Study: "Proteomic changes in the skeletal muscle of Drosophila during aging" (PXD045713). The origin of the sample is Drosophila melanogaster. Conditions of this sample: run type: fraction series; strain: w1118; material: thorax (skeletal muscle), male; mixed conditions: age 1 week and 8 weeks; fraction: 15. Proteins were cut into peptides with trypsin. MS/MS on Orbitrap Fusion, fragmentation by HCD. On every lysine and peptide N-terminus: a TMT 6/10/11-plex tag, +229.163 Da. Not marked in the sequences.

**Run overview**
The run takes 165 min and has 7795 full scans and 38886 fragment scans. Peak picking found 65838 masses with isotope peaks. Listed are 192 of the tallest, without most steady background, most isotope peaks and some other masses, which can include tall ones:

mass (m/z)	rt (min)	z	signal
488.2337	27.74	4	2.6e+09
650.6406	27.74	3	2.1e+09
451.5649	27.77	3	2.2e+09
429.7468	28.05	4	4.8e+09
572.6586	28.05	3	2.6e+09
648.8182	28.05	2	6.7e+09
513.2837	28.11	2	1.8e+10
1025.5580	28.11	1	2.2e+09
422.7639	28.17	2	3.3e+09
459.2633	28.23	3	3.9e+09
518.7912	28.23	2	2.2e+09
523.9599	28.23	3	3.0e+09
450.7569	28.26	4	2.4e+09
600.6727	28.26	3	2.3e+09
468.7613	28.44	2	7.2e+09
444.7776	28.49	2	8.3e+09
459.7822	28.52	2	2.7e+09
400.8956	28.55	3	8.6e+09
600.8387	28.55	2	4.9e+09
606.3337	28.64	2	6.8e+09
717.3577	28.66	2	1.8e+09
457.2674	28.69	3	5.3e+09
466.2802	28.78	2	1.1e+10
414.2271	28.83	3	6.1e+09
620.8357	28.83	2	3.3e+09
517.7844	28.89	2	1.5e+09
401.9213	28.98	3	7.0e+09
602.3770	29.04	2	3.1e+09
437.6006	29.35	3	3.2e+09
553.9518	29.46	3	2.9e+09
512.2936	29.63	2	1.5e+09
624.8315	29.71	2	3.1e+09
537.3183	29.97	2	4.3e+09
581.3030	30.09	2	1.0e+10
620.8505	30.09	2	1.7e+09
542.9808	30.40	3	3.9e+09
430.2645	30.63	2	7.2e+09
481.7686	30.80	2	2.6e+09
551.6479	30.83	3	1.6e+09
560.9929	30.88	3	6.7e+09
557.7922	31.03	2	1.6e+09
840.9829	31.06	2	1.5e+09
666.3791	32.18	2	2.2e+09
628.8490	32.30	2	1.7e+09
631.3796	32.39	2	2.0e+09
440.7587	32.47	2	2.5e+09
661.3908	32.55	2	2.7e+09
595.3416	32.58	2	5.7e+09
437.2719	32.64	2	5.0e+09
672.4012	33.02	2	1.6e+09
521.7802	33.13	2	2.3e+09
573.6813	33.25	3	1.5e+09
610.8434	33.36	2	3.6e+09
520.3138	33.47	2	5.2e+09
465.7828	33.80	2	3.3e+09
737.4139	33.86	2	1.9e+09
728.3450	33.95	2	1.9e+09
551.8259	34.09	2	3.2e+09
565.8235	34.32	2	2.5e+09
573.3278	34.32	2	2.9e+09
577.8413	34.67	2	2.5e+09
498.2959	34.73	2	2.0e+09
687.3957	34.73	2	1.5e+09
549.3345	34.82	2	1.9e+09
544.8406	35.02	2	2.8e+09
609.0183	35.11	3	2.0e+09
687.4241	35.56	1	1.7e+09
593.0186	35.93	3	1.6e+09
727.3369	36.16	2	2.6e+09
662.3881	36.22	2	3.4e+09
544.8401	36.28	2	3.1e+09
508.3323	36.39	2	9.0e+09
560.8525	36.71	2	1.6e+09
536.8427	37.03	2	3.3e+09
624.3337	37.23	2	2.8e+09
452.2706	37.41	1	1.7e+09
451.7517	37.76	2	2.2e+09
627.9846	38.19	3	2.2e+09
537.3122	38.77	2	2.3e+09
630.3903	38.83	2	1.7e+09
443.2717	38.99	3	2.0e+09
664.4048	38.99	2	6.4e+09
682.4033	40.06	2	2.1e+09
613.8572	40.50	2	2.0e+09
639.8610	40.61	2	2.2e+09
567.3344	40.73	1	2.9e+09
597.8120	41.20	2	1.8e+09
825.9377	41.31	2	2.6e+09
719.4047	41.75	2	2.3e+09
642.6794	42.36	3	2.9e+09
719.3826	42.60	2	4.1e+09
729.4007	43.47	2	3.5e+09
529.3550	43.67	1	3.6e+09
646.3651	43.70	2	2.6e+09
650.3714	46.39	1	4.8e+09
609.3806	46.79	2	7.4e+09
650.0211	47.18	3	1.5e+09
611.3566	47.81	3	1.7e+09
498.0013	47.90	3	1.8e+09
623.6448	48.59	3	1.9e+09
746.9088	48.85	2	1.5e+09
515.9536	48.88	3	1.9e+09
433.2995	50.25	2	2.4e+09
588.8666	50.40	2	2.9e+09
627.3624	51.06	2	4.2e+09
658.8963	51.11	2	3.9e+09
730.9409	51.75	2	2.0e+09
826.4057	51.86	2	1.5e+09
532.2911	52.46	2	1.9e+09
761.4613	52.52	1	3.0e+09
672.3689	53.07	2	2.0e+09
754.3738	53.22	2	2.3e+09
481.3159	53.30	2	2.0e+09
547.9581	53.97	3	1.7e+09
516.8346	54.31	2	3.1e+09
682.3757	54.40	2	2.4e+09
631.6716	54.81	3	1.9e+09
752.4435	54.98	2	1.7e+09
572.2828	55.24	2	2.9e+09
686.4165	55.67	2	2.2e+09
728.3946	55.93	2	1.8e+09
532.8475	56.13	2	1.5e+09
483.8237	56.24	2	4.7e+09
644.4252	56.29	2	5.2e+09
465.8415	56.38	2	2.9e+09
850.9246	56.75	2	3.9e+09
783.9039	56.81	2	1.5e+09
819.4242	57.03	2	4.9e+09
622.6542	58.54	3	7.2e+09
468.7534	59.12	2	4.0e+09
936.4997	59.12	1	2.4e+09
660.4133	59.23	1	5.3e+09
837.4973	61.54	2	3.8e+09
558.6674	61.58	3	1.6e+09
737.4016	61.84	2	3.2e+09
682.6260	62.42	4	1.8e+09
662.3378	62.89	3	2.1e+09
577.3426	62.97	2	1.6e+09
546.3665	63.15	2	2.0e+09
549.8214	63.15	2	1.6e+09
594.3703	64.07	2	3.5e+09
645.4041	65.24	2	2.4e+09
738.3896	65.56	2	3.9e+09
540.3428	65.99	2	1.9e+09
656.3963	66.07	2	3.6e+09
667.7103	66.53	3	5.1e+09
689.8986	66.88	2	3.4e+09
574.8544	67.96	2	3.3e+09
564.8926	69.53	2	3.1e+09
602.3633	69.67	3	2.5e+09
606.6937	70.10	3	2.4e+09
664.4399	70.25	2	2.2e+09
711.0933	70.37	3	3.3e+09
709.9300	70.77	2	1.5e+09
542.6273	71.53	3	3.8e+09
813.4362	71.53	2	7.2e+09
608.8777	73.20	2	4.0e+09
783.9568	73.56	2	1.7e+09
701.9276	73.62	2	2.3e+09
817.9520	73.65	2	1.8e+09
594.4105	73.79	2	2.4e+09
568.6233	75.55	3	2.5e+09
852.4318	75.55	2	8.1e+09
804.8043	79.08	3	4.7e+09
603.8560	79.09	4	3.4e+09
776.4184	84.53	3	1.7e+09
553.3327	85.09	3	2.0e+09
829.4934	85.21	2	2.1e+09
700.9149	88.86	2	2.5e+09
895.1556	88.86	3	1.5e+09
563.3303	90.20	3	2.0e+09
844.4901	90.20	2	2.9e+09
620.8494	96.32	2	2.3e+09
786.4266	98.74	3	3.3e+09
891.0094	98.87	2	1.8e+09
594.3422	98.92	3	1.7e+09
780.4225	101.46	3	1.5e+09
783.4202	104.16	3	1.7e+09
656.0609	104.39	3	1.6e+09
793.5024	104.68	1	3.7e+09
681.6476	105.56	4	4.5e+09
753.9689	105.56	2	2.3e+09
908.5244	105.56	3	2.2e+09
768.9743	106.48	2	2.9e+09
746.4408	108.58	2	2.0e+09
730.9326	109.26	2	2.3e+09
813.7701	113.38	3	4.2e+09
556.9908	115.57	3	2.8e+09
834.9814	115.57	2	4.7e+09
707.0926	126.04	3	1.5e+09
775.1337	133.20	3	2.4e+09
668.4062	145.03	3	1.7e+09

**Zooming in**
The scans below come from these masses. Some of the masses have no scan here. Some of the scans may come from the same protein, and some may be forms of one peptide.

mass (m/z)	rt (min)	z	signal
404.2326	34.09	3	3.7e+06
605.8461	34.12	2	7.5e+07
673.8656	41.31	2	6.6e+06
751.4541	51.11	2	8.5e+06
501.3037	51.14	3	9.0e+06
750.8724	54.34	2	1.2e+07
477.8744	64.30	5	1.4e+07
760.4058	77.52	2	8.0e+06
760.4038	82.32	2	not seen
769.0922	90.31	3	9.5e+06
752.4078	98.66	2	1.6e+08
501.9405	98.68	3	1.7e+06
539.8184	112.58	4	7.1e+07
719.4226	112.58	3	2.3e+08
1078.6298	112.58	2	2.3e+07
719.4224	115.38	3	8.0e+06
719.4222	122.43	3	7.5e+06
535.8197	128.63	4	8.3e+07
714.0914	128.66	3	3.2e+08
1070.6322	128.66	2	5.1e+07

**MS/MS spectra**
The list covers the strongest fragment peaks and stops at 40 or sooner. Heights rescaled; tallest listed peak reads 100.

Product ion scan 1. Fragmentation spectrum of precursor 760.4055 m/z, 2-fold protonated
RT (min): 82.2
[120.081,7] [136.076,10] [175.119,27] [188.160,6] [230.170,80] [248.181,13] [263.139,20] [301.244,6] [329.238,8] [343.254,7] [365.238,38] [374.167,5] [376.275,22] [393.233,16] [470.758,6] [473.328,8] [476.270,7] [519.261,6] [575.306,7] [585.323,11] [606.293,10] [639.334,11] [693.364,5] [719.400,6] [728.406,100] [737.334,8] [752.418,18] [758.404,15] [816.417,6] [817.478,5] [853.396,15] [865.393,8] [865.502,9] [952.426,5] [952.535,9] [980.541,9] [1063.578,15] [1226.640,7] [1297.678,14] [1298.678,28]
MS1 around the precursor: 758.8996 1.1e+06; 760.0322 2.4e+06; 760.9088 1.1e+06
Proposed peptide: YM[Oxidation]YLISLSER, 0.99
From: Malic enzyme (Men, Q9NIW2)
Peak identities:
  728.41 prec-CH4SO++
  230.17 cleaved tag
  365.24 a1
  175.12 y1
  752.42 b4-CH4SO
  393.23 b1
  1063.58 y9-CH4SO
  639.33 b3-CH4SO
  136.08 imm. Y
  865.50 b5-CH4SO
  952.54 b6-CH4SO
  980.54 y8
  476.27 b2-CH4SO
  816.42 b4
  374.17 y3-NH3
  817.48 y7

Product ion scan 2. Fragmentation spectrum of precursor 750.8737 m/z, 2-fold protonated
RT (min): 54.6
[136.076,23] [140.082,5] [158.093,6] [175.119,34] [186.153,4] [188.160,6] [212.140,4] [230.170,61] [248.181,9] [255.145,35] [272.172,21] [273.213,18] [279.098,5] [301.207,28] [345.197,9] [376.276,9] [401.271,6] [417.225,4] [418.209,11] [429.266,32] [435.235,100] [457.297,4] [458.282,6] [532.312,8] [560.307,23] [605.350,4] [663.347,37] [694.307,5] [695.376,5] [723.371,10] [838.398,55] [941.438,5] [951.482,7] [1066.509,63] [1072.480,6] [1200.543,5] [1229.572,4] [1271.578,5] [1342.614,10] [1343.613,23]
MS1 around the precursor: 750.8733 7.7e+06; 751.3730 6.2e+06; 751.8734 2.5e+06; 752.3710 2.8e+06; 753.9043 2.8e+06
Proposed peptide: AQMYDLDYPR, 0.99
From: Malic enzyme (Men, Q9NIW2)
Peak identities:
  435.24 y3
  1066.51 b7
  230.17 cleaved tag
  838.40 b5
  663.35 y5
  255.15 y2-NH3
  175.12 y1
  429.27 b2
  301.21 b1
  560.31 b3
  136.08 imm. Y
  272.17 y2
  273.21 a1
  418.21 y3-NH3
  723.37 b4
  532.31 a3
  951.48 b6
  401.27 a2
  158.09 y1-NH3
  1072.48 y8
  941.44 y7
  279.10 YD internal
  1200.54 y9
  695.38 a4
  1229.57 b8
  417.23 y3-H2O

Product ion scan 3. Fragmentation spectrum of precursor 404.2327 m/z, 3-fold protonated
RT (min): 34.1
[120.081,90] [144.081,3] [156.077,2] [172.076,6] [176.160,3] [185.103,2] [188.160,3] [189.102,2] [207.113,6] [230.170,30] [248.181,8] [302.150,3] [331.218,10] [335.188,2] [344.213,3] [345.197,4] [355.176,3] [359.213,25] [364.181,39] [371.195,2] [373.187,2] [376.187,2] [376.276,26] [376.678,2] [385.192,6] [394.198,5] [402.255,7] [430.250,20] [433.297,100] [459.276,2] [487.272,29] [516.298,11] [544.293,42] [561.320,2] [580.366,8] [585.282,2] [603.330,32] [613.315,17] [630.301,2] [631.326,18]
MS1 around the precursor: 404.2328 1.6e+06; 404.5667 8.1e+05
Proposed peptide: EAGGSFGK, 0.99
From: ATP synthase F1 subunit epsilon (Dmel\CG34423, E1JGT3)
Peak identities:
  433.30 y2
  120.08 imm. F
  544.29 b4
  603.33 a5
  230.17 cleaved tag
  487.27 b3
  376.28 y1
  359.21 b1
  430.25 b2
  631.33 b5
  613.32 b5-H2O
  516.30 a4
  331.22 a1
  580.37 y3
  402.26 a2
  459.28 a3

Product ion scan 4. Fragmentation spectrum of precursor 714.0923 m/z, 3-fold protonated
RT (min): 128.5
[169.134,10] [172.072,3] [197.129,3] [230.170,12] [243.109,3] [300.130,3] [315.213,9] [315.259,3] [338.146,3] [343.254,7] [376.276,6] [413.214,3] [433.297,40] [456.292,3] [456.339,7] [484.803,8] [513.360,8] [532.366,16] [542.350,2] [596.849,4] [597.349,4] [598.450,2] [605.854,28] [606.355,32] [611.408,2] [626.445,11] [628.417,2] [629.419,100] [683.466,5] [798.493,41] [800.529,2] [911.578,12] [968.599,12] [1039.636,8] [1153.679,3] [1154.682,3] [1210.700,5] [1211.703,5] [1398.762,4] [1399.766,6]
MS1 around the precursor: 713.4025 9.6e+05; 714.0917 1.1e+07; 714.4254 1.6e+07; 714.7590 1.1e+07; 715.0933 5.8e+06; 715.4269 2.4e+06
Proposed peptide: ILGLGDLGANGMGIPVGK, 0.99
From: Malic enzyme (Men, Q9NIW2)
Peak identities:
  629.42 y4
  798.49 b6
  433.30 y2
  532.37 y3
  230.17 cleaved tag
  911.58 b7
  968.60 b8
  626.45 b4
  169.13 PV-CO internal
  315.21 y4++
  513.36 b3
  1039.64 b9
  456.34 b2
  343.25 b1
  376.28 y1
  1399.77 b13 M+1
  1211.70 b11 M+1
  683.47 b5
  1210.70 b11
  1398.76 b13
  300.13 GANG internal
  172.07 NG internal
  197.13 PV internal
  243.11 GAN internal
  1154.68 b10 M+1
  1153.68 b10
  315.26 a1
  598.45 a4
  611.41 y4-H2O

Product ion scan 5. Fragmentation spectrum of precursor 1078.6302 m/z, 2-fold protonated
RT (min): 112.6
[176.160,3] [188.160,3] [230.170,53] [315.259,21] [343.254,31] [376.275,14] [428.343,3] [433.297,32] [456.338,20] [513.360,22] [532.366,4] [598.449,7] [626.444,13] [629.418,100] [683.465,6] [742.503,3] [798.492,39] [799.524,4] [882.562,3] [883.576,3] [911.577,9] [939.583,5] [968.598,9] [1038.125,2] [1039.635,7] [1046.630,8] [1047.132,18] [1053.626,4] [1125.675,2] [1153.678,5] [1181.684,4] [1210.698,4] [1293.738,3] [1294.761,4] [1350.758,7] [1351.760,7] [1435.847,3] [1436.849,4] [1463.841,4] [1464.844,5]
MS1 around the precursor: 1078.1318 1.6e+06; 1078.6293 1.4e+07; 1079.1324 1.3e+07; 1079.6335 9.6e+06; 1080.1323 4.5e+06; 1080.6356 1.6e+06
Compared with scan 4, the neutral mass is about 15.99 Da heavier. Shared peaks include scan 4's b8, b9, b10, b11, y1, y2, y3 and y4.
Proposed peptide: ILGLGDLGANGM[Oxidation]GIPVGK, 0.99
From: Malic enzyme (Men, Q9NIW2)
Peak identities:
  629.42 y4
  230.17 cleaved tag
  798.49 b6
  433.30 y2
  343.25 b1
  513.36 b3
  315.26 a1
  456.34 b2
  1047.13 prec-CH4SO++ M+1
  376.28 y1
  626.44 b4
  968.60 b8
  911.58 b7
  1046.63 prec-CH4SO++
  1039.64 b9
  598.45 a4
  1351.76 b13-CH4SO M+1
  1350.76 b13-CH4SO
  683.47 b5
  1153.68 b10
  939.58 y8-CH4SO
  1464.84 b14-CH4SO M+1
  1463.84 b14-CH4SO
  1210.70 b11
  799.52 y6
  532.37 y3
  1181.68 y11-CH4SO
  1053.63 y9-CH4SO
  1294.76 y12-CH4SO
  742.50 y5
  428.34 a2
  883.58 a7
  882.56 y7-CH4SO
  1293.74 b12-CH4SO
  1125.68 a10

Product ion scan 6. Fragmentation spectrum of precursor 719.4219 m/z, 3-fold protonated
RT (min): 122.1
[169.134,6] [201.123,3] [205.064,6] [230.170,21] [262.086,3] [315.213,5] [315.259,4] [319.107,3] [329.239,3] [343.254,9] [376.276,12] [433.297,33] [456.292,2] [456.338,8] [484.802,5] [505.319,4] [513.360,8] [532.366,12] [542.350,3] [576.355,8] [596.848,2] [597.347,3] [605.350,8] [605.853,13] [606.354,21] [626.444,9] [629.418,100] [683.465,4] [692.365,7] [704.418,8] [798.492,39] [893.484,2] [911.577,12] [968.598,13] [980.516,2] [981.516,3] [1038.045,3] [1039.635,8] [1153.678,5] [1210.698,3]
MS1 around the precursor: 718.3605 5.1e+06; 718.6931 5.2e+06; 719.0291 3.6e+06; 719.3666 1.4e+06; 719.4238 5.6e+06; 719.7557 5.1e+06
Same neutral mass as scan 5, at another charge, but 10 min later. Recurring here: that scan's b8, b9, b10, b11, y1, y2, y3 and y4.
Proposed peptide: ILGLGDLGANGM[Oxidation]GIPVGK, 0.99
From: Malic enzyme (Men, Q9NIW2)
Peak identities:
  629.42 y4
  798.49 b6
  433.30 y2
  230.17 cleaved tag
  968.60 b8
  911.58 b7
  532.37 y3
  376.28 y1
  626.44 b4
  343.25 b1
  1039.64 b9
  456.34 b2
  513.36 b3
  205.06 GM[Oxidation] internal
  1153.68 b10
  315.21 y4++
  683.47 b5
  315.26 a1
  262.09 GM[Oxidation]G internal
  1210.70 b11
  319.11 NGM[Oxidation] internal

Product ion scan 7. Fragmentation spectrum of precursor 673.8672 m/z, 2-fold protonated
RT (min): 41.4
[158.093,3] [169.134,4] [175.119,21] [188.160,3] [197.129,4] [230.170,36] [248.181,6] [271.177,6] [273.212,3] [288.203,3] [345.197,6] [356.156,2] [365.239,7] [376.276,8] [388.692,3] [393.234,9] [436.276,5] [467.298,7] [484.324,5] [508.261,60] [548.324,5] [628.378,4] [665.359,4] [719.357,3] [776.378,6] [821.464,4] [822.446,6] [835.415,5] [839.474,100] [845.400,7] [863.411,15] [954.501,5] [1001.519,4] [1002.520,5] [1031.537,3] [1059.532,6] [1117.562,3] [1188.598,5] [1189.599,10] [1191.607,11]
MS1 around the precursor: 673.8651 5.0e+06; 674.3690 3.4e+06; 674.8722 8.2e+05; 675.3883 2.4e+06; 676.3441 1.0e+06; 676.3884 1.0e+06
Proposed peptide: YDPNGSPVLR, 0.99
From: RE51716p (CG5789, A8WHL5)
Peak identities:
  839.47 y8
  508.26 b2
  230.17 cleaved tag
  175.12 y1
  863.41 b6
  393.23 b1
  467.30 y4-NH3
  845.40 b6-H2O
  365.24 a1
  271.18 y2-NH3
  1059.53 b8
  776.38 b5
  822.45 y8-NH3
  835.42 a6
  484.32 y4
  954.50 y9
  197.13 PV internal
  169.13 PV-CO internal
  821.46 y8-H2O
  628.38 y6
  665.36 prec-NH3++
  158.09 y1-NH3
  288.20 y2
  719.36 b4
  1031.54 a8
  356.16 PNGS internal

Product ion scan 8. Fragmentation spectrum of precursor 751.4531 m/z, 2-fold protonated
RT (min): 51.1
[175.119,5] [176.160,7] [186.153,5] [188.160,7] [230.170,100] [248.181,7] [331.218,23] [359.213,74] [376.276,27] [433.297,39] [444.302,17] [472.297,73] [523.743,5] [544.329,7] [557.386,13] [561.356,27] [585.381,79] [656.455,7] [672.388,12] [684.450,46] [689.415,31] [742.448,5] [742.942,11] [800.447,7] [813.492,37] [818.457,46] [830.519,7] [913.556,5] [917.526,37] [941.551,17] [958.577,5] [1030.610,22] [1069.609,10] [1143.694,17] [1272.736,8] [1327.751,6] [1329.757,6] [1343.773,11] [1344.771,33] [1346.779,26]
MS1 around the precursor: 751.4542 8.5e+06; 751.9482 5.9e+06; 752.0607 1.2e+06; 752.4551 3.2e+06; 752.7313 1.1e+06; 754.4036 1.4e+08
Proposed peptide: ELLVEQQGK, 0.99
From: GH11143p (Dci, Q8MR61)
Peak identities:
  230.17 cleaved tag
  585.38 b3
  359.21 b1
  472.30 b2
  818.46 y5
  684.45 b4
  433.30 y2
  813.49 b5
  917.53 y6
  689.42 y4
  561.36 y3
  376.28 y1
  331.22 a1
  1030.61 y7
  941.55 b6
  1143.69 y8
  444.30 a2
  557.39 a3
  672.39 y4-NH3
  742.94 prec-NH3++
  1069.61 b7
  656.46 a4
  544.33 y3-NH3
  800.45 y5-H2O
  742.45 prec-H2O++
  913.56 a6

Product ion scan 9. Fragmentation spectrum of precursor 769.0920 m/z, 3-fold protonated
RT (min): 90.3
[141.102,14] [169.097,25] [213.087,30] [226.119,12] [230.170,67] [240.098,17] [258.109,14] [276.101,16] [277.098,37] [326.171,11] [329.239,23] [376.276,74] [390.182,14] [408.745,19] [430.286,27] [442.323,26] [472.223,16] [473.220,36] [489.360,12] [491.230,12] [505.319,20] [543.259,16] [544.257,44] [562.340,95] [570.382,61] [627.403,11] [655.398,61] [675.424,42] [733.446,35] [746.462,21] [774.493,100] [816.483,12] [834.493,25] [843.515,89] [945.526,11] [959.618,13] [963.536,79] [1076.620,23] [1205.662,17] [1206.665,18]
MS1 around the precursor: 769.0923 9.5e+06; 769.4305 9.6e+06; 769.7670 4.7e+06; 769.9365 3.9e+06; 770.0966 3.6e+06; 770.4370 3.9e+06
Proposed peptide: VLQYTELEQEPALGEK, 0.99
From: RE51716p (CG5789, A8WHL5)
Peak identities:
  562.34 y3
  843.52 y6
  963.54 b6
  376.28 y1
  230.17 cleaved tag
  570.38 b3
  675.42 y4
  733.45 b4
  442.32 b2
  169.10 PA internal
  834.49 b5
  329.24 b1
  1076.62 b7
  746.46 y5
  505.32 y2
  1206.67 b8 M+1
  1205.66 b8
  240.10 EQ-H2O internal
  141.10 PA-CO internal
  258.11 EQ internal
  816.48 b5-H2O
  945.53 b6-H2O

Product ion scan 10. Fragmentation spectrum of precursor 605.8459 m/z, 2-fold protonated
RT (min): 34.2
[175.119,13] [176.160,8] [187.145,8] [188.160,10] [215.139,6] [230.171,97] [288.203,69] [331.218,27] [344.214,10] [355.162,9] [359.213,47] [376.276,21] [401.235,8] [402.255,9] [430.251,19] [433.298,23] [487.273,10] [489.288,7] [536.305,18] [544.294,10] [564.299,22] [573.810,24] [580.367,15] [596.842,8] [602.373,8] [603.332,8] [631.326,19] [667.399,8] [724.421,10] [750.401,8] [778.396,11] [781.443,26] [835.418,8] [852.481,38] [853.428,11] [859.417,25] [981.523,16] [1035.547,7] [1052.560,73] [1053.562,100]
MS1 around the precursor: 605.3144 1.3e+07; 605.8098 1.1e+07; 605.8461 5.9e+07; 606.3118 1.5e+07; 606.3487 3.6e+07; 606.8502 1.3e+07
The same neutral mass as scan 3, in a different charge state and at about the same time. The peaks in common include that scan's b1, b2, b3, b4, b5, y1, y2 and y3.
Proposed peptide: EAGGSFGK, 0.99
From: ATP synthase F1 subunit epsilon (Dmel\CG34423, E1JGT3)
Peak identities:
  230.17 cleaved tag
  359.21 b1
  852.48 y7
  331.22 a1
  781.44 y6
  433.30 y2
  376.28 y1
  631.33 b5
  430.25 b2
  580.37 y3
  778.40 b6
  544.29 b4
  487.27 b3
  724.42 y5
  402.26 a2
  667.40 y4
  750.40 a6
  835.42 b7
  596.84 prec-H2O++
  603.33 a5

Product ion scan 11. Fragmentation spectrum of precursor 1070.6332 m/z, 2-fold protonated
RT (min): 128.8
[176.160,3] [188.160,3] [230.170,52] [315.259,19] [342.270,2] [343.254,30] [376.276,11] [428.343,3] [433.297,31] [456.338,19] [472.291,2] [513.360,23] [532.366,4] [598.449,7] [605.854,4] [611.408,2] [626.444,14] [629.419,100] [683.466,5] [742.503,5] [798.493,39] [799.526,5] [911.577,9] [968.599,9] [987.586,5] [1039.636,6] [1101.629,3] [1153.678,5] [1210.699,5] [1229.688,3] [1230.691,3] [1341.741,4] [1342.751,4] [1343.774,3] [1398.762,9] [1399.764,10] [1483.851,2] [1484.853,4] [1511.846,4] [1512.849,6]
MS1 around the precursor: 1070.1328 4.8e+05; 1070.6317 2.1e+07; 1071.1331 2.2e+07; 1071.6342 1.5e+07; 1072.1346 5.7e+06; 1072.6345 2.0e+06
Same neutral mass as scan 4, in a different charge state and at about the same time. Shared peaks include that scan's b9, b10, b11, b13, y1, y2, y3 and y4.
Proposed peptide: ILGLGDLGANGMGIPVGK, 0.99
From: Malic enzyme (Men, Q9NIW2)
Peak identities:
  629.42 y4
  230.17 cleaved tag
  798.49 b6
  433.30 y2
  343.25 b1
  513.36 b3
  315.26 a1
  456.34 b2
  626.44 b4
  376.28 y1
  1399.76 b13 M+1
  1398.76 b13
  911.58 b7
  968.60 b8
  598.45 a4
  1039.64 b9
  1512.85 b14 M+1
  799.53 y6
  683.47 b5
  987.59 y8
  1210.70 b11
  1153.68 b10
  742.50 y5
  1342.75 b12 M+1
  1511.85 b14
  532.37 y3
  1484.85 a14 M+1
  1341.74 b12
  1101.63 y9
  1230.69 y11 M+1
  428.34 a2
  1229.69 y11
  611.41 y4-H2O
  1483.85 a14

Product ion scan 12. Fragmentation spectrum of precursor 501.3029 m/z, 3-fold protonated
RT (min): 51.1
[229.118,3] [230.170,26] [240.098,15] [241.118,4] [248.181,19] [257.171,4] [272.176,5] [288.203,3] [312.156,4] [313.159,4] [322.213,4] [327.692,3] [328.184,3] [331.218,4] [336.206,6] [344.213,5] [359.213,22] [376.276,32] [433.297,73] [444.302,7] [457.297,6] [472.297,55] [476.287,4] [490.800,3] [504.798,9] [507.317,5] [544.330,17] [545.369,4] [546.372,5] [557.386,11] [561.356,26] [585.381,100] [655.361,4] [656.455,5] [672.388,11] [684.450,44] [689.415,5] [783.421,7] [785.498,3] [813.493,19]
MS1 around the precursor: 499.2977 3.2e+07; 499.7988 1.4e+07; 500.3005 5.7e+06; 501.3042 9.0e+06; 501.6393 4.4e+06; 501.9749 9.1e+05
The same neutral mass as scan 8, at another charge and at about the same time. Shared peaks include that scan's b2, b3, b4, b5, y1, y2, y3 and y4.
Proposed peptide: ELLVEQQGK, 0.99
From: GH11143p (Dci, Q8MR61)
Peak identities:
  585.38 b3
  433.30 y2
  472.30 b2
  684.45 b4
  376.28 y1
  561.36 y3
  230.17 cleaved tag
  359.21 b1
  813.49 b5
  544.33 y3-NH3
  672.39 y4-NH3
  557.39 a3
  444.30 a2
  689.42 y4
  656.46 a4
  331.22 a1
  785.50 a5
  229.12 VE internal

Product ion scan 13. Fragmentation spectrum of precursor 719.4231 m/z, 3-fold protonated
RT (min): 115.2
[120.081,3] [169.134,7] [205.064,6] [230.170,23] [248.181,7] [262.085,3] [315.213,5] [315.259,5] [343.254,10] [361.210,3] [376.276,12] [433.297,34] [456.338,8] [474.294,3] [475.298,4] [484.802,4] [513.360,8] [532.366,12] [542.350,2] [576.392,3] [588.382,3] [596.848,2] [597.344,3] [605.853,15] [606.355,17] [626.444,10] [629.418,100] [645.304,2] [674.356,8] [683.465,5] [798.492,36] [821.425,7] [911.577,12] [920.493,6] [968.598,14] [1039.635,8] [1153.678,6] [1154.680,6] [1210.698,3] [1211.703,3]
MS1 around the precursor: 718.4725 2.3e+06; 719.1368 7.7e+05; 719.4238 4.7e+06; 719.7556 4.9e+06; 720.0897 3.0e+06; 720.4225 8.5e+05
Same neutral mass as scan 5, at another charge, but 3 min later. Recurring here: scan 5's b8, b9, b10, b11, y1, y2, y3 and y4.
Proposed peptide: ILGLGDLGANGM[Oxidation]GIPVGK, 0.99
From: Malic enzyme (Men, Q9NIW2)
Peak identities:
  629.42 y4
  798.49 b6
  433.30 y2
  230.17 cleaved tag
  968.60 b8
  376.28 y1
  532.37 y3
  911.58 b7
  343.25 b1
  626.44 b4
  456.34 b2
  513.36 b3
  1039.64 b9
  205.06 GM[Oxidation] internal
  1154.68 b10 M+1
  1153.68 b10
  315.21 y4++
  315.26 a1
  683.47 b5
  262.09 GM[Oxidation]G internal
  1211.70 b11 M+1
  1210.70 b11

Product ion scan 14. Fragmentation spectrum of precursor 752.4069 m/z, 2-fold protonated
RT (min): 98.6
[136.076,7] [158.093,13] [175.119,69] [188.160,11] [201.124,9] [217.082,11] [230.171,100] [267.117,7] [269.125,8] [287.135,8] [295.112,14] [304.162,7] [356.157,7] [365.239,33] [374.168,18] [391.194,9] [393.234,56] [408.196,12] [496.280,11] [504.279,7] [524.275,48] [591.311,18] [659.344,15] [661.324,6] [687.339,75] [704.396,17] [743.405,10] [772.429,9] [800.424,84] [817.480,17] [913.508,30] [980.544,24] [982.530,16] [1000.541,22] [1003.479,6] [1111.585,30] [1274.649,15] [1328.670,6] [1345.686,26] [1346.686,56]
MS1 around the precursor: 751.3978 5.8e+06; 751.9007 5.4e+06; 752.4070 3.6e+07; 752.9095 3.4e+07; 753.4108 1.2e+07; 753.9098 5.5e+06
Against scan 1, the neutral mass is about 16.00 Da lighter. Shared peaks include scan 1's b1, y1, y7 and y8. Shifted by that mass: that scan's b4 to 800.42.
Proposed peptide: YMYLISLSER, 0.99
From: Malic enzyme (Men, Q9NIW2)
Peak identities:
  230.17 cleaved tag
  800.42 b4
  687.34 b3
  175.12 y1
  393.23 b1
  524.28 b2
  365.24 a1
  1111.59 y9
  913.51 b5
  980.54 y8
  1000.54 b6
  374.17 y3-NH3
  591.31 y5
  817.48 y7
  704.40 y6
  982.53 b6-H2O
  659.34 a3
  295.11 MY internal
  158.09 y1-NH3
  408.20 MYL internal
  496.28 a2
  217.08 SE internal
  743.41 prec-H2O++
  772.43 a4
  201.12 IS internal
  391.19 y3
  287.14 y2-NH3
  504.28 y4
  136.08 imm. Y
  267.12 MY-CO internal
  304.16 y2

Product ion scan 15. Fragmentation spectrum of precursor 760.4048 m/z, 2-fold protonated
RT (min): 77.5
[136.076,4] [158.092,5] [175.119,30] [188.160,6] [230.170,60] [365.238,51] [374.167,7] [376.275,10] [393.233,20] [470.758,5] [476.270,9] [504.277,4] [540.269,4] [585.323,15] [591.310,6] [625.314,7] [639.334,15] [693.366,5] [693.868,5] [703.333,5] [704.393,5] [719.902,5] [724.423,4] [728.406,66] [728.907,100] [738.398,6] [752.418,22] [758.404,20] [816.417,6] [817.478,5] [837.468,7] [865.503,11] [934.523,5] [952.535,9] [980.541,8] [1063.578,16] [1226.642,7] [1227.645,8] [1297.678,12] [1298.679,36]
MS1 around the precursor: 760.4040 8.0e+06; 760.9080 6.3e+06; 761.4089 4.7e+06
The same precursor as scan 1, but 5 min earlier. Shared peaks include scan 1's b1, b4, y1, y7 and y8.
Proposed peptide: YM[Oxidation]YLISLSER, 0.99
From: Malic enzyme (Men, Q9NIW2)
Peak identities:
  728.91 prec-CH4SO++ M+1
  728.41 prec-CH4SO++
  230.17 cleaved tag
  365.24 a1
  175.12 y1
  752.42 b4-CH4SO
  393.23 b1
  1063.58 y9-CH4SO
  639.33 b3-CH4SO
  865.50 b5-CH4SO
  476.27 b2-CH4SO
  952.54 b6-CH4SO
  980.54 y8
  374.17 y3-NH3
  591.31 y5
  816.42 b4
  703.33 b3
  704.39 y6
  158.09 y1-NH3
  817.48 y7
  540.27 b2
  504.28 y4
  136.08 imm. Y

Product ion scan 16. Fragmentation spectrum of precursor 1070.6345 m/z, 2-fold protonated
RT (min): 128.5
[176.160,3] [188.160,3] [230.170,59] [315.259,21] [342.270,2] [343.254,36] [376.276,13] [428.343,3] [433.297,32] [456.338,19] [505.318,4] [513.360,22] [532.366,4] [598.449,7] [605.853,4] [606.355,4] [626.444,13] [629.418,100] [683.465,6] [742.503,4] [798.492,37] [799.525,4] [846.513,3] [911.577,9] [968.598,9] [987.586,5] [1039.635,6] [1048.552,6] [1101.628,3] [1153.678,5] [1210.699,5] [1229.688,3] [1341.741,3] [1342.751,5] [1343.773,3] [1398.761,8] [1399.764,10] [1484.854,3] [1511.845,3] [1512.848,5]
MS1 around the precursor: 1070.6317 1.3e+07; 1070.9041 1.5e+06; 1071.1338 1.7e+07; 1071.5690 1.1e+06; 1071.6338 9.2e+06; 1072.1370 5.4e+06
Same neutral mass as scan 4, at another charge and at about the same time. The peaks in common include that scan's b9, b10, b11, b13, y1, y2, y3 and y4.
Proposed peptide: ILGLGDLGANGMGIPVGK, 0.99
From: Malic enzyme (Men, Q9NIW2)
Peak identities:
  629.42 y4
  230.17 cleaved tag
  798.49 b6
  343.25 b1
  433.30 y2
  513.36 b3
  315.26 a1
  456.34 b2
  626.44 b4
  376.28 y1
  1399.76 b13 M+1
  968.60 b8
  911.58 b7
  1398.76 b13
  598.45 a4
  1039.64 b9
  683.47 b5
  1153.68 b10
  987.59 y8
  1512.85 b14 M+1
  1210.70 b11
  1342.75 b12 M+1
  799.53 y6
  742.50 y5
  532.37 y3
  1511.85 b14
  1341.74 b12
  1101.63 y9
  428.34 a2
  1229.69 y11

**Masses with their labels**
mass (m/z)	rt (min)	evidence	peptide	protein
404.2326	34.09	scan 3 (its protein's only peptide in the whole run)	EAGGSFGK	ATP synthase F1 subunit epsilon (E1JGT3) (rests on one peptide)
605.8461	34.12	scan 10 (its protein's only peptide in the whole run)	EAGGSFGK	ATP synthase F1 subunit epsilon (E1JGT3) (rests on one peptide)
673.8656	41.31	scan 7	YDPNGSPVLR	RE51716p (A8WHL5)
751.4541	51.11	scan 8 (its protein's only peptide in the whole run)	ELLVEQQGK	Dci (rests on one peptide)
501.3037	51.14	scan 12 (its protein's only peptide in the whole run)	ELLVEQQGK	Dci (rests on one peptide)
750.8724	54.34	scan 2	AQMYDLDYPR	Men
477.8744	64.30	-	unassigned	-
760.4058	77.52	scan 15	YM[Oxidation]YLISLSER	Men
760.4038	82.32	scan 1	YM[Oxidation]YLISLSER	Men
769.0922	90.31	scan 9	VLQYTELEQEPALGEK	RE51716p (A8WHL5)
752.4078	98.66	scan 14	YMYLISLSER	Men
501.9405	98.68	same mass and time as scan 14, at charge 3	YMYLISLSER	Men
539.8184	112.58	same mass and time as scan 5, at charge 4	ILGLGDLGANGM[Oxidation]GIPVGK	Men
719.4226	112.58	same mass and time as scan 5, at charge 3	ILGLGDLGANGM[Oxidation]GIPVGK	Men
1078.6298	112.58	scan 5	ILGLGDLGANGM[Oxidation]GIPVGK	Men
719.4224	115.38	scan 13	ILGLGDLGANGM[Oxidation]GIPVGK	Men
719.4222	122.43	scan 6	ILGLGDLGANGM[Oxidation]GIPVGK	Men
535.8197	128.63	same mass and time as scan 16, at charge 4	ILGLGDLGANGMGIPVGK	Men
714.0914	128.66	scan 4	ILGLGDLGANGMGIPVGK	Men
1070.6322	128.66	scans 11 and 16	ILGLGDLGANGMGIPVGK	Men

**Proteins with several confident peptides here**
- Scans 1, 2, 4, 5, 6, 11, 13, 14, 15 and 16: 3 peptides of Malic enzyme (Men, Q9NIW2). These scans cover residues 275-284, 359-376 and 746-755 of its 763 residues.
- Scans 7 and 9: 2 peptides of RE51716p (CG5789, A8WHL5). These scans cover residues 1110-1125 and 1146-1155 of its 1402 residues.